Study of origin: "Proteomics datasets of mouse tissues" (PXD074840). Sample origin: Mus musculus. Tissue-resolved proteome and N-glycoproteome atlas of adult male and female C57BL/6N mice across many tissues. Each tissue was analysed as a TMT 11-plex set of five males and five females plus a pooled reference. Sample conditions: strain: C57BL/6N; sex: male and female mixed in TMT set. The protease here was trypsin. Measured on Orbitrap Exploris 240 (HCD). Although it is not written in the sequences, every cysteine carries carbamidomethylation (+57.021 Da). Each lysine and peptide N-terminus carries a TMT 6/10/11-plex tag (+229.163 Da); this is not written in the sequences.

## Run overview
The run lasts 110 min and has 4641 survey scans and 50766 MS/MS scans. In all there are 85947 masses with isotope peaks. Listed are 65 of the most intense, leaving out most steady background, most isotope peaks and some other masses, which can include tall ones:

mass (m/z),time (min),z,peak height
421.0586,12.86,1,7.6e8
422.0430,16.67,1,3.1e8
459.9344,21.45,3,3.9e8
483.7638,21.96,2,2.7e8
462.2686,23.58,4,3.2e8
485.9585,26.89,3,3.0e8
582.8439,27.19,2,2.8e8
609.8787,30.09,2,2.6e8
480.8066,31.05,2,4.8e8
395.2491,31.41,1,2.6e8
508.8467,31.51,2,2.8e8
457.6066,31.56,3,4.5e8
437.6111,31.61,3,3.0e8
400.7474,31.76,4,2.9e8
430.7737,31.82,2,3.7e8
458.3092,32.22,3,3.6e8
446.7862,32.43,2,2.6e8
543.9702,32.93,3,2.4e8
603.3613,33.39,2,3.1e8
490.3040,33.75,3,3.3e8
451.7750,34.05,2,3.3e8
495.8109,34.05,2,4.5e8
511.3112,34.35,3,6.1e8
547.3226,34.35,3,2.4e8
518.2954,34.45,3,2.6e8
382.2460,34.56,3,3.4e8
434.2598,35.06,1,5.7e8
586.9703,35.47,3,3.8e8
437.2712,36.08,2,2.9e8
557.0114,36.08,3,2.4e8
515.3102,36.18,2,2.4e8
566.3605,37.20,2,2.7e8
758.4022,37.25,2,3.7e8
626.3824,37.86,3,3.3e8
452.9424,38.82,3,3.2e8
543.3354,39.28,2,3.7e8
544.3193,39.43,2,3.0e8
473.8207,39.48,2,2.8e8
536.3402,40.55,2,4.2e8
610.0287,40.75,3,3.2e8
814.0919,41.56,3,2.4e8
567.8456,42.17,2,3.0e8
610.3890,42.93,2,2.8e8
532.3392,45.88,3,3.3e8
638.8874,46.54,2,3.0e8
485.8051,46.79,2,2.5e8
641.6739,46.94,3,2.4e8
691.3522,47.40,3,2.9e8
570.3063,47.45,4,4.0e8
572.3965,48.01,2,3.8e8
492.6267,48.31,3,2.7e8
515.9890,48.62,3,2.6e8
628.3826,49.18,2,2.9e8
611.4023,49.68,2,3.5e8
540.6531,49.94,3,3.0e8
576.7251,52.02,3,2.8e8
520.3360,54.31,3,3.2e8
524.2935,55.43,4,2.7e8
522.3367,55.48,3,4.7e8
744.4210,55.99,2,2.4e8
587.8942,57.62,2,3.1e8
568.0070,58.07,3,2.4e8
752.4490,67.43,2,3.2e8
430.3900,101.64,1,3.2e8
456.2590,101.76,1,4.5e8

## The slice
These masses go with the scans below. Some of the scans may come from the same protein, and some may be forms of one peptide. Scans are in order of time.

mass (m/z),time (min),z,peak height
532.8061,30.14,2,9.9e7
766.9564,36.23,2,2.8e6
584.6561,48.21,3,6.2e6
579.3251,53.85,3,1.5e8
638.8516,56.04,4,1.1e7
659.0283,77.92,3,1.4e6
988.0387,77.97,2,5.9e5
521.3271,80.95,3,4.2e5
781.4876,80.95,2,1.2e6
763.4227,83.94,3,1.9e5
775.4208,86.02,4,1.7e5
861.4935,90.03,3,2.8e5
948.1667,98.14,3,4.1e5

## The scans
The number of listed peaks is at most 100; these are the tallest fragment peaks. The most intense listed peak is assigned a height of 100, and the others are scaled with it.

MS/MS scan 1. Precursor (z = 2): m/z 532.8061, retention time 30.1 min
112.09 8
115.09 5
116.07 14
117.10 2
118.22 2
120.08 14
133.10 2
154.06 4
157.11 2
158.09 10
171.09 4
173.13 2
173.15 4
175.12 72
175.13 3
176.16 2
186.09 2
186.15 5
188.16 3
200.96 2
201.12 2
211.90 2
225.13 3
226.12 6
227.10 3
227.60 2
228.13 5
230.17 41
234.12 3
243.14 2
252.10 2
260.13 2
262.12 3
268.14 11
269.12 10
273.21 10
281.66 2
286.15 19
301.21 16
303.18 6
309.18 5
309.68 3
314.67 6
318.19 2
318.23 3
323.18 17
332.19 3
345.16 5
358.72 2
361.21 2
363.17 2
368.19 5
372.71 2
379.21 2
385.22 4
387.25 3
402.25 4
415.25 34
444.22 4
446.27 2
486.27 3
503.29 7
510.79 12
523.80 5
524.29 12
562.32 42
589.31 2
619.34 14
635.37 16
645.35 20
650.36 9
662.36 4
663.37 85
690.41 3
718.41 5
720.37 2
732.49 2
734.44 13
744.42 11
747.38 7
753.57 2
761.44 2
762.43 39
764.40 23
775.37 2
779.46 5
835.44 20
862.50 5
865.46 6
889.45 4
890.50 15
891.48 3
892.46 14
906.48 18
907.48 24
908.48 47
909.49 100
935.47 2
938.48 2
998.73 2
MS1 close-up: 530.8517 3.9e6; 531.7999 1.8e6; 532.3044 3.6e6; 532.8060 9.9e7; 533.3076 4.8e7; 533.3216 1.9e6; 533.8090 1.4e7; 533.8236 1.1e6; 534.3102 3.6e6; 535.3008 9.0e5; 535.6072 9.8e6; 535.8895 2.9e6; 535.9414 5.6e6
Best match: ANFTVQR, 0.99
From: Glycine N-acyltransferase-like protein Keg1 (Keg1, Q9DCY0)
Fragment matches:
* 175.12 = y1
* 303.18 = y2
* 402.25 = y3
* 503.29 = y4
* 650.36 = y5
* 764.40 = y6
* 301.21 = b1
* 415.25 = b2
* 562.32 = b3
* 663.37 = b4
* 762.43 = b5
* 890.50 = b6
* 157.11 = y1-H2O
* 158.09 = y1-NH3
* 286.15 = y2-NH3
* 385.22 = y3-NH3
* 486.27 = y4-NH3
* 243.14 = y4-H2O^2+
* 747.38 = y6-NH3
* 645.35 = b4-H2O
* 744.42 = b5-H2O
* 273.21 = a1
* 387.25 = a2
* 635.37 = a4
* 734.44 = a5
* 862.50 = a6
* 523.80 = parent-H2O^2+
* 524.29 = parent-NH3^2+
* 173.13 = internal-TV-CO
* 201.12 = internal-TV
* 228.13 = internal-VQ
* 234.12 = internal-NF-CO
* 262.12 = internal-NF
* 345.16 = internal-NFT-H2O
* 363.17 = internal-NFT
* 112.09 = imm(R-NH3)
* 120.08 = imm(F)
* 230.17 = intact tag

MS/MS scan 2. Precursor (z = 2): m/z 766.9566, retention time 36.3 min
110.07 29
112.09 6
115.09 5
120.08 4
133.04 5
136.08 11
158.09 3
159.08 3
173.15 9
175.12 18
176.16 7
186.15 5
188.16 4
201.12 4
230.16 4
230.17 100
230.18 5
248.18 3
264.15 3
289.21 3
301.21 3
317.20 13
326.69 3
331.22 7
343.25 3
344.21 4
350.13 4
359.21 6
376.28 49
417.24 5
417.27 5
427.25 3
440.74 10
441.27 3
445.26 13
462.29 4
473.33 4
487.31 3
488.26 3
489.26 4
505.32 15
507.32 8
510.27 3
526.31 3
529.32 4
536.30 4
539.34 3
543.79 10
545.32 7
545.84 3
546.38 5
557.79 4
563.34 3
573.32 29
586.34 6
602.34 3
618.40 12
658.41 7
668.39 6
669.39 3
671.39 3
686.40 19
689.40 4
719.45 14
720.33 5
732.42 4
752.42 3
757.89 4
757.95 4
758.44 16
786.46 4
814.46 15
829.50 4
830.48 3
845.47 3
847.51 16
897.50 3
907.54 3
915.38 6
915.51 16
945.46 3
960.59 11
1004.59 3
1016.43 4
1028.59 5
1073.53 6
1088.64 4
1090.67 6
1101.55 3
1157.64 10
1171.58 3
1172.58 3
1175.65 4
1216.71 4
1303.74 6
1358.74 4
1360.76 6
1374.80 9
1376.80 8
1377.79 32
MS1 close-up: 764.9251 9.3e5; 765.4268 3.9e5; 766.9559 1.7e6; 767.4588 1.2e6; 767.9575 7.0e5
Best match: SQQIQTLEK, 0.99
From: Glycine N-acyltransferase-like protein Keg1 (Keg1, Q9DCY0)
Fragment matches:
* 376.28 = y1
* 505.32 = y2
* 618.40 = y3
* 719.45 = y4
* 847.51 = y5
* 960.59 = y6
* 1088.64 = y7
* 1216.71 = y8
* 317.20 = b1
* 445.26 = b2
* 573.32 = b3
* 686.40 = b4
* 814.46 = b5
* 915.51 = b6
* 1028.59 = b7
* 1157.64 = b8
* 487.31 = y2-H2O
* 829.50 = y5-H2O
* 830.48 = y5-NH3
* 427.25 = b2-H2O
* 668.39 = b4-H2O
* 897.50 = b6-H2O
* 289.21 = a1
* 417.27 = a2
* 545.32 = a3
* 658.41 = a4
* 786.46 = a5
* 757.95 = parent-H2O^2+
* 758.44 = parent-NH3^2+
* 230.17 = intact tag

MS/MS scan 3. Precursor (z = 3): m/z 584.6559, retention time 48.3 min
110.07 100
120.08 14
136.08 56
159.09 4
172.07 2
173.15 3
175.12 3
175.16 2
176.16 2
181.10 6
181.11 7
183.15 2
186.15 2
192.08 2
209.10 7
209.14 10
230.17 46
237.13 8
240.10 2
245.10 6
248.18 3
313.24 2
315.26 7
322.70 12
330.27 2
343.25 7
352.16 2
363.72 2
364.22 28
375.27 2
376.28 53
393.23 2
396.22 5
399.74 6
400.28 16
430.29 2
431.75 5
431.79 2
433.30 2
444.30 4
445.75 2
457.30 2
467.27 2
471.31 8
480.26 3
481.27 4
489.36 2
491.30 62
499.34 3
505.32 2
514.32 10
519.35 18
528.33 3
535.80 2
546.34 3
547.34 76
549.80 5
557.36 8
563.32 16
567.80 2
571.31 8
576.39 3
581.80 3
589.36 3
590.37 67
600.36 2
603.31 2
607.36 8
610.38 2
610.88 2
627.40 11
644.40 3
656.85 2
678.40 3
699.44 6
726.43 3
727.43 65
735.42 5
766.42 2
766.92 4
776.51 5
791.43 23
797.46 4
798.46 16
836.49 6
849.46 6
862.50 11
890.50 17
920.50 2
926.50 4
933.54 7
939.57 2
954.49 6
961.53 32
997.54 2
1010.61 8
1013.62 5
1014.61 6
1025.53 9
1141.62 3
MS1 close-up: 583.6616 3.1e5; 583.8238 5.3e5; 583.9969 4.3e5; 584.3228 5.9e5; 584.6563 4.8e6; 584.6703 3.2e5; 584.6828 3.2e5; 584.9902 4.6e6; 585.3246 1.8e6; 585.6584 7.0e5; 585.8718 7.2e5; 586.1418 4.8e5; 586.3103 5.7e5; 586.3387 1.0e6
Best match: LGFPM(ox)YAHVDK, 0.99
From: Glycine N-acyltransferase-like protein Keg1 (Keg1, Q9DCY0)
Fragment matches:
* 376.28 = y1
* 491.30 = y2
* 590.37 = y3
* 727.43 = y4
* 364.22 = y4^2+
* 798.46 = y5
* 399.74 = y5^2+
* 961.53 = y6
* 481.27 = y6^2+
* 603.31 = y8^2+
* 343.25 = b1
* 400.28 = b2
* 547.34 = b3
* 644.40 = b4
* 791.43 = b5
* 954.49 = b6
* 1025.53 = b7
* 581.80 = b8^2+
* 1141.62 = y8-CH4SO
* 571.31 = y8-CH4SO^2+
* 890.50 = b6-CH4SO
* 315.26 = a1
* 519.35 = a3
* 926.50 = a6
* 997.54 = a7
* 563.32 = parent-CH4SO^3+
* 181.11 = internal-AH-CO
* 209.10 = internal-AH
* 209.14 = internal-HV-CO
* 237.13 = internal-HV
* 245.10 = internal-PM(ox)
* 352.16 = internal-HVD
* 110.07 = imm(H)
* 120.08 = imm(F)
* 136.08 = imm(Y)
* 230.17 = intact tag

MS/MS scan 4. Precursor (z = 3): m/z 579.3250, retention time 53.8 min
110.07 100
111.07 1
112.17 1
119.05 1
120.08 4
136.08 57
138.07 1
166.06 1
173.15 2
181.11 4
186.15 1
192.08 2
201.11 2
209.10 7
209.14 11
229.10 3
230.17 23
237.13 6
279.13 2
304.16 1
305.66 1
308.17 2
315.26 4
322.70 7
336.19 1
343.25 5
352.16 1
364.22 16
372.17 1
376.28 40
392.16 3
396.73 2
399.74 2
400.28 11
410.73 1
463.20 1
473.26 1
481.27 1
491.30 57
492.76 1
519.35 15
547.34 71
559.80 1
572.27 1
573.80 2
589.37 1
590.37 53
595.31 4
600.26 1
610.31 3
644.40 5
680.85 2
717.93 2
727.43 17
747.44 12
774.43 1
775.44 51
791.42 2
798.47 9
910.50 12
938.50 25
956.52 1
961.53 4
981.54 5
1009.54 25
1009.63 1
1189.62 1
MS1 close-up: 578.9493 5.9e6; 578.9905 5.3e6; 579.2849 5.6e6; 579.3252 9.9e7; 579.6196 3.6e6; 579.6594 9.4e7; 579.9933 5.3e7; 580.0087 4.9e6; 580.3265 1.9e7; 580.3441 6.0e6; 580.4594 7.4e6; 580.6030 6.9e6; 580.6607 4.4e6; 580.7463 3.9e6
Against scan 3, this peptide measures about 15.99 Da lighter. Shared peaks include scan 3's y2, y3, y4, y4^2+, y5, y5^2+, y6 and y6^2+. Moved by the same mass, divided by the ion's charge: scan 3's b5 to 775.44, b6 to 938.50, b7 to 1009.54, b8^2+ to 573.80, y8^2+ to 595.31.
Best match: LGFPMYAHVDK, 0.99
From: Glycine N-acyltransferase-like protein Keg1 (Keg1, Q9DCY0)
Fragment matches:
* 376.28 = y1
* 491.30 = y2
* 590.37 = y3
* 727.43 = y4
* 364.22 = y4^2+
* 798.47 = y5
* 399.74 = y5^2+
* 961.53 = y6
* 481.27 = y6^2+
* 1189.62 = y8
* 595.31 = y8^2+
* 343.25 = b1
* 400.28 = b2
* 547.34 = b3
* 644.40 = b4
* 775.44 = b5
* 938.50 = b6
* 1009.54 = b7
* 573.80 = b8^2+
* 680.85 = b10^2+
* 315.26 = a1
* 519.35 = a3
* 747.44 = a5
* 910.50 = a6
* 981.54 = a7
* 181.11 = internal-AH-CO
* 201.11 = internal-PM-CO
* 209.10 = internal-AH
* 209.14 = internal-HV-CO
* 229.10 = internal-PM
* 237.13 = internal-HV
* 308.17 = internal-AHV
* 352.16 = internal-HVD
* 372.17 = internal-YAH
* 392.16 = internal-PMY
* 463.20 = internal-PMYA
* 600.26 = internal-PMYAH
* 110.07 = imm(H)
* 120.08 = imm(F)
* 136.08 = imm(Y)
* 230.17 = intact tag

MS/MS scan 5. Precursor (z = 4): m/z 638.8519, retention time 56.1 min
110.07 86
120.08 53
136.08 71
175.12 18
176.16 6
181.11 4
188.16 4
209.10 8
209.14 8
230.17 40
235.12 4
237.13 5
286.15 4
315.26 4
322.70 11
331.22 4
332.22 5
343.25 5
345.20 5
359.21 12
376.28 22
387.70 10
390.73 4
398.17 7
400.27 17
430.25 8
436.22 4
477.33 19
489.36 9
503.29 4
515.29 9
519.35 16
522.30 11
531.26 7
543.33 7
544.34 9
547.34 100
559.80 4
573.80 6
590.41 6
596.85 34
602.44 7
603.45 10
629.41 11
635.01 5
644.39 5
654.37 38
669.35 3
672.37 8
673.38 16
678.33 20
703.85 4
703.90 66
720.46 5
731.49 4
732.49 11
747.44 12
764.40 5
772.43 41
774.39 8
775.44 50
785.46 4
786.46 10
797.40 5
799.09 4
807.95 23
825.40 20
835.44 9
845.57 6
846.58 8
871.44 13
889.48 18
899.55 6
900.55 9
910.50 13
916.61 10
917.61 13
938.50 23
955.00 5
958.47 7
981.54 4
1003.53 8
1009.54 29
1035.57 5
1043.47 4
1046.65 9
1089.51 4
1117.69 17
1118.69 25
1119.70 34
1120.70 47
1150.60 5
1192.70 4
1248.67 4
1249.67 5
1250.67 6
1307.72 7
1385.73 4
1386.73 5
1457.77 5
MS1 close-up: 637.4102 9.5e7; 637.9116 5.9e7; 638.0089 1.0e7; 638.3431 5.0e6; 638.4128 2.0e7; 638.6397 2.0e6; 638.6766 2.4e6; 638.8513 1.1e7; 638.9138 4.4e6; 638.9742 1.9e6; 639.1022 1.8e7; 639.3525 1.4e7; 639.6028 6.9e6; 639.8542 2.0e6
Relative to scan 4, this peptide measures about 816.43 Da heavier. Recurring here: scan 4's b1, b2, b3, b4, b5, b6, b7 and b8^2+. Moved by the same mass, divided by the ion's charge: that scan's y1 to 1192.70 (y8 here), y2 to 1307.72 (y9 here), y4^2+ to 772.43 (y11^2+ here), y5^2+ to 807.95 (y12^2+ here), y6^2+ to 889.48 (y13^2+ here).
Best match: LGFPMYAHVDKANFTVQR, 0.99
From: Glycine N-acyltransferase-like protein Keg1 (Keg1, Q9DCY0)
Fragment matches:
* 175.12 = y1
* 503.29 = y4
* 764.40 = y6
* 835.44 = y7
* 1192.70 = y8
* 596.85 = y8^2+
* 1307.72 = y9
* 654.37 = y9^2+
* 703.90 = y10^2+
* 772.43 = y11^2+
* 515.29 = y11^3+
* 807.95 = y12^2+
* 889.48 = y13^2+
* 955.00 = y14^2+
* 1003.53 = y15^2+
* 669.35 = y15^3+
* 343.25 = b1
* 400.27 = b2
* 547.34 = b3
* 644.39 = b4
* 775.44 = b5
* 938.50 = b6
* 1009.54 = b7
* 573.80 = b8^2+
* 635.01 = b13^3+
* 286.15 = y2-NH3
* 315.26 = a1
* 519.35 = a3
* 747.44 = a5
* 910.50 = a6
* 981.54 = a7
* 181.11 = internal-AH-CO
* 209.10 = internal-AH
* 209.14 = internal-HV-CO
* 237.13 = internal-HV
* 110.07 = imm(H)
* 120.08 = imm(F)
* 136.08 = imm(Y)
* 230.17 = intact tag
Probably mixed in: EALELLK, charge 2, m/z 637.41; its peaks: y1 376.28, b2 430.25, y2 489.36, b3 543.33, y3 602.44, b4 672.37, y4 731.49, b5 785.46

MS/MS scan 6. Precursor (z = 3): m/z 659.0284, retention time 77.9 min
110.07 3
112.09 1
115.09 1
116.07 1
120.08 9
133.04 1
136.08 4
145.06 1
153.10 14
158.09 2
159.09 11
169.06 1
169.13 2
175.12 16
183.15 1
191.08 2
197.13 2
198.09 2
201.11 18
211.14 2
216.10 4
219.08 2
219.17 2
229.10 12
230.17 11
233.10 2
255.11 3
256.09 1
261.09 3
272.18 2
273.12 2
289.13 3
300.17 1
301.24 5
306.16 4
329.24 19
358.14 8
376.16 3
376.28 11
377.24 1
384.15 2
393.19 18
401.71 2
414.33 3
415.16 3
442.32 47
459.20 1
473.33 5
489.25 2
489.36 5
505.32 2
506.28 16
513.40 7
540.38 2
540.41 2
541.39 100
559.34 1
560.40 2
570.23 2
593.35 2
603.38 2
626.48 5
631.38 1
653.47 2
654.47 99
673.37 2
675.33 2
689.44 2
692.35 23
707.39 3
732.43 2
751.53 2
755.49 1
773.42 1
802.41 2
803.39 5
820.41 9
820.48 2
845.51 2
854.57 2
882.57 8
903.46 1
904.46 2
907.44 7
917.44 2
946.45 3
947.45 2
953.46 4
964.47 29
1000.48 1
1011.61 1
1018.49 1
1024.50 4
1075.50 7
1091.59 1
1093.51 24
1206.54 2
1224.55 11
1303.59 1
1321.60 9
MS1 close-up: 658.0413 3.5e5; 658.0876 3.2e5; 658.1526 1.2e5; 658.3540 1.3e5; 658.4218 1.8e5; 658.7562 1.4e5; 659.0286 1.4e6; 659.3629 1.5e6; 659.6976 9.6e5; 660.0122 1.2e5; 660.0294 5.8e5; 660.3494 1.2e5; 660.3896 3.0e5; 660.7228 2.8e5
Best match: VLVLPMEGSQWLSMR, 0.99
From: UDP-glucuronosyltransferase 1-2 (Ugt1a2, P70691)
Fragment matches:
* 175.12 = y1
* 306.16 = y2
* 393.19 = y3
* 506.28 = y4
* 692.35 = y5
* 820.41 = y6
* 907.44 = y7
* 964.47 = y8
* 1093.51 = y9
* 1224.55 = y10
* 1321.60 = y11
* 329.24 = b1
* 442.32 = b2
* 541.39 = b3
* 654.47 = b4
* 751.53 = b5
* 882.57 = b6
* 1011.61 = b7
* 158.09 = y1-NH3
* 289.13 = y2-NH3
* 376.16 = y3-NH3
* 489.25 = y4-NH3
* 675.33 = y5-NH3
* 803.39 = y6-NH3
* 401.71 = y6-H2O^2+
* 946.45 = y8-H2O
* 947.45 = y8-NH3
* 1075.50 = y9-H2O
* 1206.54 = y10-H2O
* 1303.59 = y11-H2O
* 301.24 = a1
* 414.33 = a2
* 513.40 = a3
* 626.48 = a4
* 854.57 = a6
* 145.06 = internal-GS
* 183.15 = internal-LP-CO
* 191.08 = internal-SM-CO
* 198.09 = internal-SQ-H2O
* 201.11 = internal-PM-CO
* 211.14 = internal-LP
* 216.10 = internal-SQ
* 219.08 = internal-SM
* 229.10 = internal-PM
* 233.10 = internal-ME-CO
* 255.11 = internal-GSQ-H2O
* 261.09 = internal-ME
* 272.18 = internal-WL-CO
* 273.12 = internal-GSQ
* 300.17 = internal-WL
* 358.14 = internal-PME
* 415.16 = internal-PMEG
* 459.20 = internal-GSQW
* 112.09 = imm(R-NH3)
* 159.09 = imm(W)
* 230.17 = intact tag

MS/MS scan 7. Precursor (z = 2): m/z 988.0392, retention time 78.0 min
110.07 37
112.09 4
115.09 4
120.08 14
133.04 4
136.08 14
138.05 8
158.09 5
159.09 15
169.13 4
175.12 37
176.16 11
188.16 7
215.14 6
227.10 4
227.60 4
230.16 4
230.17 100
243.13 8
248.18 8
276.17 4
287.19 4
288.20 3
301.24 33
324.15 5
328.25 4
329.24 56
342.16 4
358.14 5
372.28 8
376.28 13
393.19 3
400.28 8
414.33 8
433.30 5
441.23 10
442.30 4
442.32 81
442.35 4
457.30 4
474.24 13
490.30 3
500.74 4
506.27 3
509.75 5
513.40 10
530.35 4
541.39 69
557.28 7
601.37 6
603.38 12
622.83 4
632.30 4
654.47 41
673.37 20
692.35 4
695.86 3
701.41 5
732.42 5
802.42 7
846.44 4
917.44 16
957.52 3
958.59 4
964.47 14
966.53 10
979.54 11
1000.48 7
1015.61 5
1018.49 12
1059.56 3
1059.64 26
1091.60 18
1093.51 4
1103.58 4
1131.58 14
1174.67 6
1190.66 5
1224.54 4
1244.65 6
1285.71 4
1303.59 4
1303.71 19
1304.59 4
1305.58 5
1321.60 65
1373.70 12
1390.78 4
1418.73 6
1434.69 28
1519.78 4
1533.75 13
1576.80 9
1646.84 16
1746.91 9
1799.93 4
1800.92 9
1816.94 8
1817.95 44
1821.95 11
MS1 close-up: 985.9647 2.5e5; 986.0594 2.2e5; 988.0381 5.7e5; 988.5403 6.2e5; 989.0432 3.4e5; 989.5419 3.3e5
Same neutral mass as scan 6, in a different charge state and at about the same time. Recurring here: scan 6's y1, y3, y4, y5, y8, y9, y10 and y11.
Best match: VLVLPMEGSQWLSMR, 0.99
From: UDP-glucuronosyltransferase 1-2 (Ugt1a2, P70691)
Fragment matches:
* 175.12 = y1
* 393.19 = y3
* 506.27 = y4
* 692.35 = y5
* 964.47 = y8
* 1093.51 = y9
* 1224.54 = y10
* 1321.60 = y11
* 1434.69 = y12
* 1533.75 = y13
* 1646.84 = y14
* 329.24 = b1
* 442.32 = b2
* 541.39 = b3
* 654.47 = b4
* 158.09 = y1-NH3
* 1303.59 = y11-H2O
* 301.24 = a1
* 414.33 = a2
* 513.40 = a3
* 358.14 = internal-PME
* 112.09 = imm(R-NH3)
* 159.09 = imm(W)
* 230.17 = intact tag
* 1304.59 = y11-H2O isotope
* 1305.58 = y11-H2O 2nd isotope

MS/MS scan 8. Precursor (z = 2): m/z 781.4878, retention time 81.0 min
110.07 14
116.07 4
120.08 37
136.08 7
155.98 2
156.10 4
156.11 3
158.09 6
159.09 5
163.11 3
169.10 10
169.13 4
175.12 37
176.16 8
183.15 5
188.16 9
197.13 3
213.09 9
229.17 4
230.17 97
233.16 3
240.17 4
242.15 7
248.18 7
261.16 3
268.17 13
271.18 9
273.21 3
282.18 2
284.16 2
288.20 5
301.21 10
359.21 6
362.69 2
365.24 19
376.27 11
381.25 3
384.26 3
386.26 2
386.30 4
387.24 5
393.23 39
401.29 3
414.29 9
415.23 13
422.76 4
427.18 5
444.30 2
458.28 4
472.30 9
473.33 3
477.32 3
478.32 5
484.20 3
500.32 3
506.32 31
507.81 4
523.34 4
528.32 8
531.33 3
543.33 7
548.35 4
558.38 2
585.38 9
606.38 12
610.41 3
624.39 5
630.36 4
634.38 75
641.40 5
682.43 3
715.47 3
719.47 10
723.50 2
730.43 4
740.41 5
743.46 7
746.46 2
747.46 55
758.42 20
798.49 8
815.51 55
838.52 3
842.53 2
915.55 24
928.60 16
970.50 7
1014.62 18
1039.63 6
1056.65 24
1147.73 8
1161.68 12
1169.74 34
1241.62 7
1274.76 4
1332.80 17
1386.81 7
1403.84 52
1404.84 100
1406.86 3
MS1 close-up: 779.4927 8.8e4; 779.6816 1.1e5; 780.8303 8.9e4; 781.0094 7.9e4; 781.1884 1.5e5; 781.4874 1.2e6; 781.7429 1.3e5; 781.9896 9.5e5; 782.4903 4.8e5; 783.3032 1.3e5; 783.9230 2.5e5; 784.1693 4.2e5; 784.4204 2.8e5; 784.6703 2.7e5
Best match: YLQIPAVFILR, 0.99
From: UDP-glucuronosyltransferase 1-2 (Ugt1a2, P70691)
Fragment matches:
* 175.12 = y1
* 288.20 = y2
* 401.29 = y3
* 548.35 = y4
* 815.51 = y7
* 928.60 = y8
* 1056.65 = y9
* 1169.74 = y10
* 393.23 = b1
* 506.32 = b2
* 634.38 = b3
* 747.46 = b4
* 915.55 = b6
* 1014.62 = b7
* 1161.68 = b8
* 1274.76 = b9
* 158.09 = y1-NH3
* 271.18 = y2-NH3
* 384.26 = y3-NH3
* 531.33 = y4-NH3
* 798.49 = y7-NH3
* 1039.63 = y9-NH3
* 730.43 = b4-NH3
* 365.24 = a1
* 478.32 = a2
* 606.38 = a3
* 719.47 = a4
* 169.10 = internal-PA
* 233.16 = internal-FI-CO
* 242.15 = internal-LQ
* 261.16 = internal-FI
* 268.17 = internal-PAV
* 282.18 = internal-IPA
* 381.25 = internal-IPAV
* 415.23 = internal-PAVF
* 528.32 = internal-PAVFI
* 641.40 = internal-PAVFIL
* 120.08 = imm(F)
* 136.08 = imm(Y)
* 230.17 = intact tag

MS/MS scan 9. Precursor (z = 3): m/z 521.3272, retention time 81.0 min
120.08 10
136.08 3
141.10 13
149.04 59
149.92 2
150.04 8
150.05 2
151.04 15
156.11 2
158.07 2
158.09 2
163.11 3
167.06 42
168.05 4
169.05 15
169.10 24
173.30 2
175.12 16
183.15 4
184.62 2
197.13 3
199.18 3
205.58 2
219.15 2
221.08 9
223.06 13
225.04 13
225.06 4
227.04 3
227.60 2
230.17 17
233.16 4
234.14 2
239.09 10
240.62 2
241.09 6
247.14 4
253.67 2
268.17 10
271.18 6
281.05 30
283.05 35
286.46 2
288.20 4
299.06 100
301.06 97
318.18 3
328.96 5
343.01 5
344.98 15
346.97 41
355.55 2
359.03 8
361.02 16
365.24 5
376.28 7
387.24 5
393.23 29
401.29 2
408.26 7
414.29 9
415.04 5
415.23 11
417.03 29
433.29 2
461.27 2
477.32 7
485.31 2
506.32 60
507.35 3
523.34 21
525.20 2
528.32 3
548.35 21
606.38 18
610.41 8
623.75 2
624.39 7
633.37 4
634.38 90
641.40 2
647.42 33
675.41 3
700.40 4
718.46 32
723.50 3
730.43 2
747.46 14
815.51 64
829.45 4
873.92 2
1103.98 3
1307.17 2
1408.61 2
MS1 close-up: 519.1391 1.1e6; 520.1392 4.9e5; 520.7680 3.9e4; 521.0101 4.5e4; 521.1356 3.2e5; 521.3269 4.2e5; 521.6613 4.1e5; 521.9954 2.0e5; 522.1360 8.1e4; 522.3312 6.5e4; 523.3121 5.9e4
The same neutral mass as scan 8, in a different charge state and at about the same time. The peaks in common include scan 8's b2, b3, b4, y1, y2, y3, y4 and y7.
Best match: YLQIPAVFILR, 0.99
From: UDP-glucuronosyltransferase 1-2 (Ugt1a2, P70691)
Fragment matches:
* 175.12 = y1
* 288.20 = y2
* 401.29 = y3
* 548.35 = y4
* 647.42 = y5
* 718.46 = y6
* 815.51 = y7
* 408.26 = y7^2+
* 393.23 = b1
* 506.32 = b2
* 634.38 = b3
* 747.46 = b4
* 158.09 = y1-NH3
* 271.18 = y2-NH3
* 730.43 = b4-NH3
* 365.24 = a1
* 606.38 = a3
* 268.17 = internal-PAV
* 318.18 = internal-AVF
* 415.23 = internal-PAVF
* 528.32 = internal-PAVFI
* 641.40 = internal-PAVFIL
* 120.08 = imm(F)
* 136.08 = imm(Y)
* 230.17 = intact tag

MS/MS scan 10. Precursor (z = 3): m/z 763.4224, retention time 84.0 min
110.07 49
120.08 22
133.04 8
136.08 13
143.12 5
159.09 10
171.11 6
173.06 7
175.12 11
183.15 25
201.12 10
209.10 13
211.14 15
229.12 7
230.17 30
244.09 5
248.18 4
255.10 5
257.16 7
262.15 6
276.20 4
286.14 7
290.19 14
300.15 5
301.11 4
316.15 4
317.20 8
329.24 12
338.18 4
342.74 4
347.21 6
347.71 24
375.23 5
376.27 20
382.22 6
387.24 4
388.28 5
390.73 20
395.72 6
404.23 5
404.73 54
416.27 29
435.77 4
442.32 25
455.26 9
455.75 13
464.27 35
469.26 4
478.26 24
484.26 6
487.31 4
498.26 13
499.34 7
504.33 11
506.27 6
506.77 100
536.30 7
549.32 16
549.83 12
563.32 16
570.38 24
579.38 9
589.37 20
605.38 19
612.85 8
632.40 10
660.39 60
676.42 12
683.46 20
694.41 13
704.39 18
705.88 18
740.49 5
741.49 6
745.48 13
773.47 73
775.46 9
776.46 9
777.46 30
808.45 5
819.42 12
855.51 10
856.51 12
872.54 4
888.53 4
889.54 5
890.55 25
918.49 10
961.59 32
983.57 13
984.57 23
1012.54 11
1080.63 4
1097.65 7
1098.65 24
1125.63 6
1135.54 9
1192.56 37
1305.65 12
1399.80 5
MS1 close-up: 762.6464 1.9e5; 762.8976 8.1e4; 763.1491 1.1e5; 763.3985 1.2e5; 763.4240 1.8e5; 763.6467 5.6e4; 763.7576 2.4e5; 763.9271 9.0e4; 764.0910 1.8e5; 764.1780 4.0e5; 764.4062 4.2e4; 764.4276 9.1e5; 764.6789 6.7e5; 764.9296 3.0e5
Best match: SVPFLPLLGGCVDDTILSR, 0.99
From: Large ribosomal subunit protein uL10m (Mrpl10, Q3TBW2)
Fragment matches:
* 175.12 = y1
* 262.15 = y2
* 375.23 = y3
* 589.37 = y5
* 704.39 = y6
* 819.42 = y7
* 918.49 = y8
* 1135.54 = y10
* 1192.56 = y11
* 1305.65 = y12
* 317.20 = b1
* 416.27 = b2
* 660.39 = b4
* 773.47 = b5
* 388.28 = a2
* 632.40 = a4
* 745.48 = a5
* 120.08 = imm(F)
* 133.04 = imm(C(cam))
* 230.17 = intact tag
Probably mixed in: VIHDNFGIVEGLMTTVHAITATQK, charge 4, m/z 764.18; its peaks: y1 376.27, b2 442.32, y2 504.33, b3 579.38, y3 605.38, y4 676.42, b4 694.41, y5 777.46, b5 808.45, y6 890.55, y7 961.59, b7 1012.54, y8 1098.65, b8 1125.63, y11 1399.80

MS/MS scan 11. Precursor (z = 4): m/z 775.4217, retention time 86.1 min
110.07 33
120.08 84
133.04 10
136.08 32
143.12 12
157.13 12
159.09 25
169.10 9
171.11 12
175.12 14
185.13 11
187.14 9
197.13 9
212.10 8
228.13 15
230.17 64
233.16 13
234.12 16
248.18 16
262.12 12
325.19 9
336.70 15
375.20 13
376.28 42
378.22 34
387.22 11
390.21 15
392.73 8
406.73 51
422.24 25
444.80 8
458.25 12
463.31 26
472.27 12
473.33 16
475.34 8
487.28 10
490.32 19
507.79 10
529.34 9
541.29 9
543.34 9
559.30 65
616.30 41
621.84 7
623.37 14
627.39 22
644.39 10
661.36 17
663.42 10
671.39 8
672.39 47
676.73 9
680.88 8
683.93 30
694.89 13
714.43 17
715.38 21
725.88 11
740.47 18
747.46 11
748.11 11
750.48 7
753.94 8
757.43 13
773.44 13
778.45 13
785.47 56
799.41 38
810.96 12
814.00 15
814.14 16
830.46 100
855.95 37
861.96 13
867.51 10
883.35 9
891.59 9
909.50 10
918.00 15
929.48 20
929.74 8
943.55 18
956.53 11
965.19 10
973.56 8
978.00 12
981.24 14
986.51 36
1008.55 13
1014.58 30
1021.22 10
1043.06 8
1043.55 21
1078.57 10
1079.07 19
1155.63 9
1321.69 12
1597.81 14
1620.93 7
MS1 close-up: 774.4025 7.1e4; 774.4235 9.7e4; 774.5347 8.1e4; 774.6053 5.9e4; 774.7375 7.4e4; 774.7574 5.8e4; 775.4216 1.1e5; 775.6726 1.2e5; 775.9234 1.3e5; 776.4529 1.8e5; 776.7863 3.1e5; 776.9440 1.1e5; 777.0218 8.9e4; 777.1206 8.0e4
Best match: GGNTLTGLALNFIFENSFKPEAGSR, 0.99
From: Collagen alpha-1(XIV) chain (Col14a1, Q80X19)
Fragment matches:
* 175.12 = y1
* 390.21 = y4
* 616.30 = y6
* 973.56 = y7
* 487.28 = y7^2+
* 325.19 = y7^3+
* 1321.69 = y10
* 661.36 = y10^2+
* 725.88 = y11^2+
* 1597.81 = y12
* 799.41 = y12^2+
* 855.95 = y13^2+
* 929.48 = y14^2+
* 986.51 = y15^2+
* 1043.06 = y16^2+
* 1078.57 = y17^2+
* 458.25 = b3
* 559.30 = b4
* 672.39 = b5
* 773.44 = b6
* 830.46 = b7
* 943.55 = b8
* 1014.58 = b9
* 956.53 = y7-NH3
* 978.00 = y15-NH3^2+
* 541.29 = b4-H2O
* 644.39 = a5
* 375.20 = internal-LNF
* 120.08 = imm(F)
* 230.17 = intact tag
* 1079.07 = y17^2+ isotope

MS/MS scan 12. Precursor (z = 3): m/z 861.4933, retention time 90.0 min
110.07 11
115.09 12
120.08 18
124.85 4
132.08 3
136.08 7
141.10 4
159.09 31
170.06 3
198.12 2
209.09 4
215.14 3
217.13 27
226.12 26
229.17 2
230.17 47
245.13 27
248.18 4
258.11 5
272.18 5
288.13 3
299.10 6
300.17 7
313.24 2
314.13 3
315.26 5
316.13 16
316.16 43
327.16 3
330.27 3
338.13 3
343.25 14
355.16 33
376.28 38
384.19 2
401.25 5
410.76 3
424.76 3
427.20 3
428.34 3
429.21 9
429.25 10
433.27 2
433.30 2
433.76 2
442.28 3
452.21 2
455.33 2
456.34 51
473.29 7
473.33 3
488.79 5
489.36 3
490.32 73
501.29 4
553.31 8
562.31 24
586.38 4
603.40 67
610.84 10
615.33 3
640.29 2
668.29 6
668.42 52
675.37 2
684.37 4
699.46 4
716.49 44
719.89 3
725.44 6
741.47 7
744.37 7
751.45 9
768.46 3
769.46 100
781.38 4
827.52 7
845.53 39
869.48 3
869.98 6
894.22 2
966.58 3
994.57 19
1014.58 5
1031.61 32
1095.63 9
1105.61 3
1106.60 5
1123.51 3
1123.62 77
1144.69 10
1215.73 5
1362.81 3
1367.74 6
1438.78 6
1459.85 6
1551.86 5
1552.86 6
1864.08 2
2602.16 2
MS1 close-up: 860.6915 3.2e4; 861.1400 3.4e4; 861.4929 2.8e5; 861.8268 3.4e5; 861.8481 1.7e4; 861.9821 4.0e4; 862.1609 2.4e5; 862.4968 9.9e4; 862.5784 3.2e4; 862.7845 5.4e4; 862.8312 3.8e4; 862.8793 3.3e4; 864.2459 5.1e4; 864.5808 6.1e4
Best match: ILPDTPQEPFALWEILNK, 0.99
From: Collagen alpha-1(XIV) chain (Col14a1, Q80X19)
Fragment matches:
* 376.28 = y1
* 490.32 = y2
* 603.40 = y3
* 716.49 = y4
* 845.53 = y5
* 1031.61 = y6
* 1144.69 = y7
* 1215.73 = y8
* 1362.81 = y9
* 1459.85 = y10
* 343.25 = b1
* 456.34 = b2
* 668.42 = b4
* 769.46 = b5
* 994.57 = b7
* 1123.62 = b8
* 1367.74 = b10
* 1438.78 = b11
* 1551.86 = b12
* 473.29 = y2-NH3
* 586.38 = y3-NH3
* 699.46 = y4-NH3
* 827.52 = y5-H2O
* 1014.58 = y6-NH3
* 751.45 = b5-H2O
* 1105.61 = b8-H2O
* 1106.60 = b8-NH3
* 315.26 = a1
* 428.34 = a2
* 741.47 = a5
* 966.58 = a7
* 1095.63 = a8
* 198.12 = internal-PQ-CO
* 217.13 = internal-PF-CO
* 226.12 = internal-PQ
* 245.13 = internal-PF
* 258.11 = internal-QE
* 272.18 = internal-LW-CO
* 288.13 = internal-WE-CO
* 300.17 = internal-LW
* 314.13 = internal-PDT
* 316.13 = internal-WE
* 316.16 = internal-PFA
* 327.16 = internal-TPQ
* 355.16 = internal-PQE
* 429.21 = internal-LWE
* 429.25 = internal-PFAL
* 452.21 = internal-PQEP
* 615.33 = internal-PFALW
* 668.29 = internal-PDTPQE
* 744.37 = internal-PFALWE
* 120.08 = imm(F)
* 159.09 = imm(W)
* 230.17 = intact tag
* 1552.86 = b12 isotope

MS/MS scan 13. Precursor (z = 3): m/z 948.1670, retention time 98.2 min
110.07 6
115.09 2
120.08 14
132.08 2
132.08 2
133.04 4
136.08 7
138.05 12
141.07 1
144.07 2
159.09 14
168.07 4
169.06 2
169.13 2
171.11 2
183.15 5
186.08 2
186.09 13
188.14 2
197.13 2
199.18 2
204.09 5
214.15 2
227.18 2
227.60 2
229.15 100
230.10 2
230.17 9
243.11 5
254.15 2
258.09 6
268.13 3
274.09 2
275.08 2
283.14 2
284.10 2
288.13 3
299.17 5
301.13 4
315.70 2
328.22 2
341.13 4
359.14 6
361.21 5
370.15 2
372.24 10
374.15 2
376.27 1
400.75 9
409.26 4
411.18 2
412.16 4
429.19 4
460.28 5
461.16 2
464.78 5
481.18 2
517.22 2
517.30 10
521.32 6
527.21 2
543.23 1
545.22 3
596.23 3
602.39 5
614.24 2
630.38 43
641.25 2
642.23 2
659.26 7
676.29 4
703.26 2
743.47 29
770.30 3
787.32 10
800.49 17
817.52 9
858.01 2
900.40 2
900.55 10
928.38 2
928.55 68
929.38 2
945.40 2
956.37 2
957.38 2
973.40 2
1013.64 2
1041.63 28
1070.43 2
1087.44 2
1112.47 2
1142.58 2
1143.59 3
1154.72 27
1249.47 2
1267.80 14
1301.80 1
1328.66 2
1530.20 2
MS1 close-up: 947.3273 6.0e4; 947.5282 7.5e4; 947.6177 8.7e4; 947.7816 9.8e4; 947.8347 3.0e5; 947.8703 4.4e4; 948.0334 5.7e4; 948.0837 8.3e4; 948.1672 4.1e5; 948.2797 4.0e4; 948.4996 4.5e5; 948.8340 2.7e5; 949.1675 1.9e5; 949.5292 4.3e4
Best match: MVGLLGQILLPCTWNQWNCVPL picked at isotope +1, 0.98
From: Glycine N-acyltransferase-like protein Keg1 (Keg1, Q9DCY0)
Fragment matches:
* 229.15 = y2
* 328.22 = y3
* 361.21 = b1
* 460.28 = b2
* 517.30 = b3
* 630.38 = b4
* 743.47 = b5
* 800.49 = b6
* 928.55 = b7
* 1041.63 = b8
* 1154.72 = b9
* 1267.80 = b10
* 602.39 = a4
* 900.55 = a7
* 1013.64 = a8
* 169.13 = internal-VP-CO
* 171.11 = internal-GL
* 186.09 = internal-GQ
* 197.13 = internal-VP
* 199.18 = internal-LL-CO
* 227.18 = internal-LL
* 230.10 = internal-PC-CO
* 243.11 = internal-NQ
* 258.09 = internal-PC
* 275.08 = internal-NC
* 288.13 = internal-TW
* 299.17 = internal-LGQ
* 301.13 = internal-WN
* 341.13 = internal-PCT-H2O
* 359.14 = internal-PCT
* 374.15 = internal-NCV
* 429.19 = internal-WNQ
* 461.16 = internal-WNC
* 543.23 = internal-NQWN
* 545.22 = internal-PCTW
* 659.26 = internal-PCTWN
* 787.32 = internal-PCTWNQ
* 133.04 = imm(C(cam))
* 159.09 = imm(W)
* 230.17 = intact tag

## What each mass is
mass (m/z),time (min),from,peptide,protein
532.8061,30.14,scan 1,ANFTVQR,Keg1
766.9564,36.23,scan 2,SQQIQTLEK,Keg1
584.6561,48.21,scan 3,LGFPM(ox)YAHVDK,Keg1
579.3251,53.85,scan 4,LGFPMYAHVDK,Keg1
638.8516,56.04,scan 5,LGFPMYAHVDKANFTVQR,Keg1
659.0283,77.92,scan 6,VLVLPMEGSQWLSMR,Ugt1a2
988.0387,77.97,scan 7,VLVLPMEGSQWLSMR,Ugt1a2
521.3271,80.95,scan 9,YLQIPAVFILR,Ugt1a2
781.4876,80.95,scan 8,YLQIPAVFILR,Ugt1a2
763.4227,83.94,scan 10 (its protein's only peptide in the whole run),SVPFLPLLGGCVDDTILSR,Mrpl10 (rests on one peptide)
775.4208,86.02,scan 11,GGNTLTGLALNFIFENSFKPEAGSR,Col14a1
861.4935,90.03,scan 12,ILPDTPQEPFALWEILNK,Col14a1
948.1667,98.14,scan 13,MVGLLGQILLPCTWNQWNCVPL picked at isotope +1,Keg1

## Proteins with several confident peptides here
- Scans 1, 2, 3, 4, 5 and 13: 5 peptides of Glycine N-acyltransferase-like protein Keg1 (Keg1, Q9DCY0). These scans cover residues 247-295 of its 295 residues.
- Scans 6, 7, 8 and 9: 2 peptides of UDP-glucuronosyltransferase 1-2 (Ugt1a2, P70691). These scans cover residues 30-44 and 163-173 of its 533 residues.
- Scans 11 and 12: 2 peptides of Collagen alpha-1(XIV) chain (Col14a1, Q80X19). These scans cover residues 233-257 and 1295-1312 of its 1797 residues.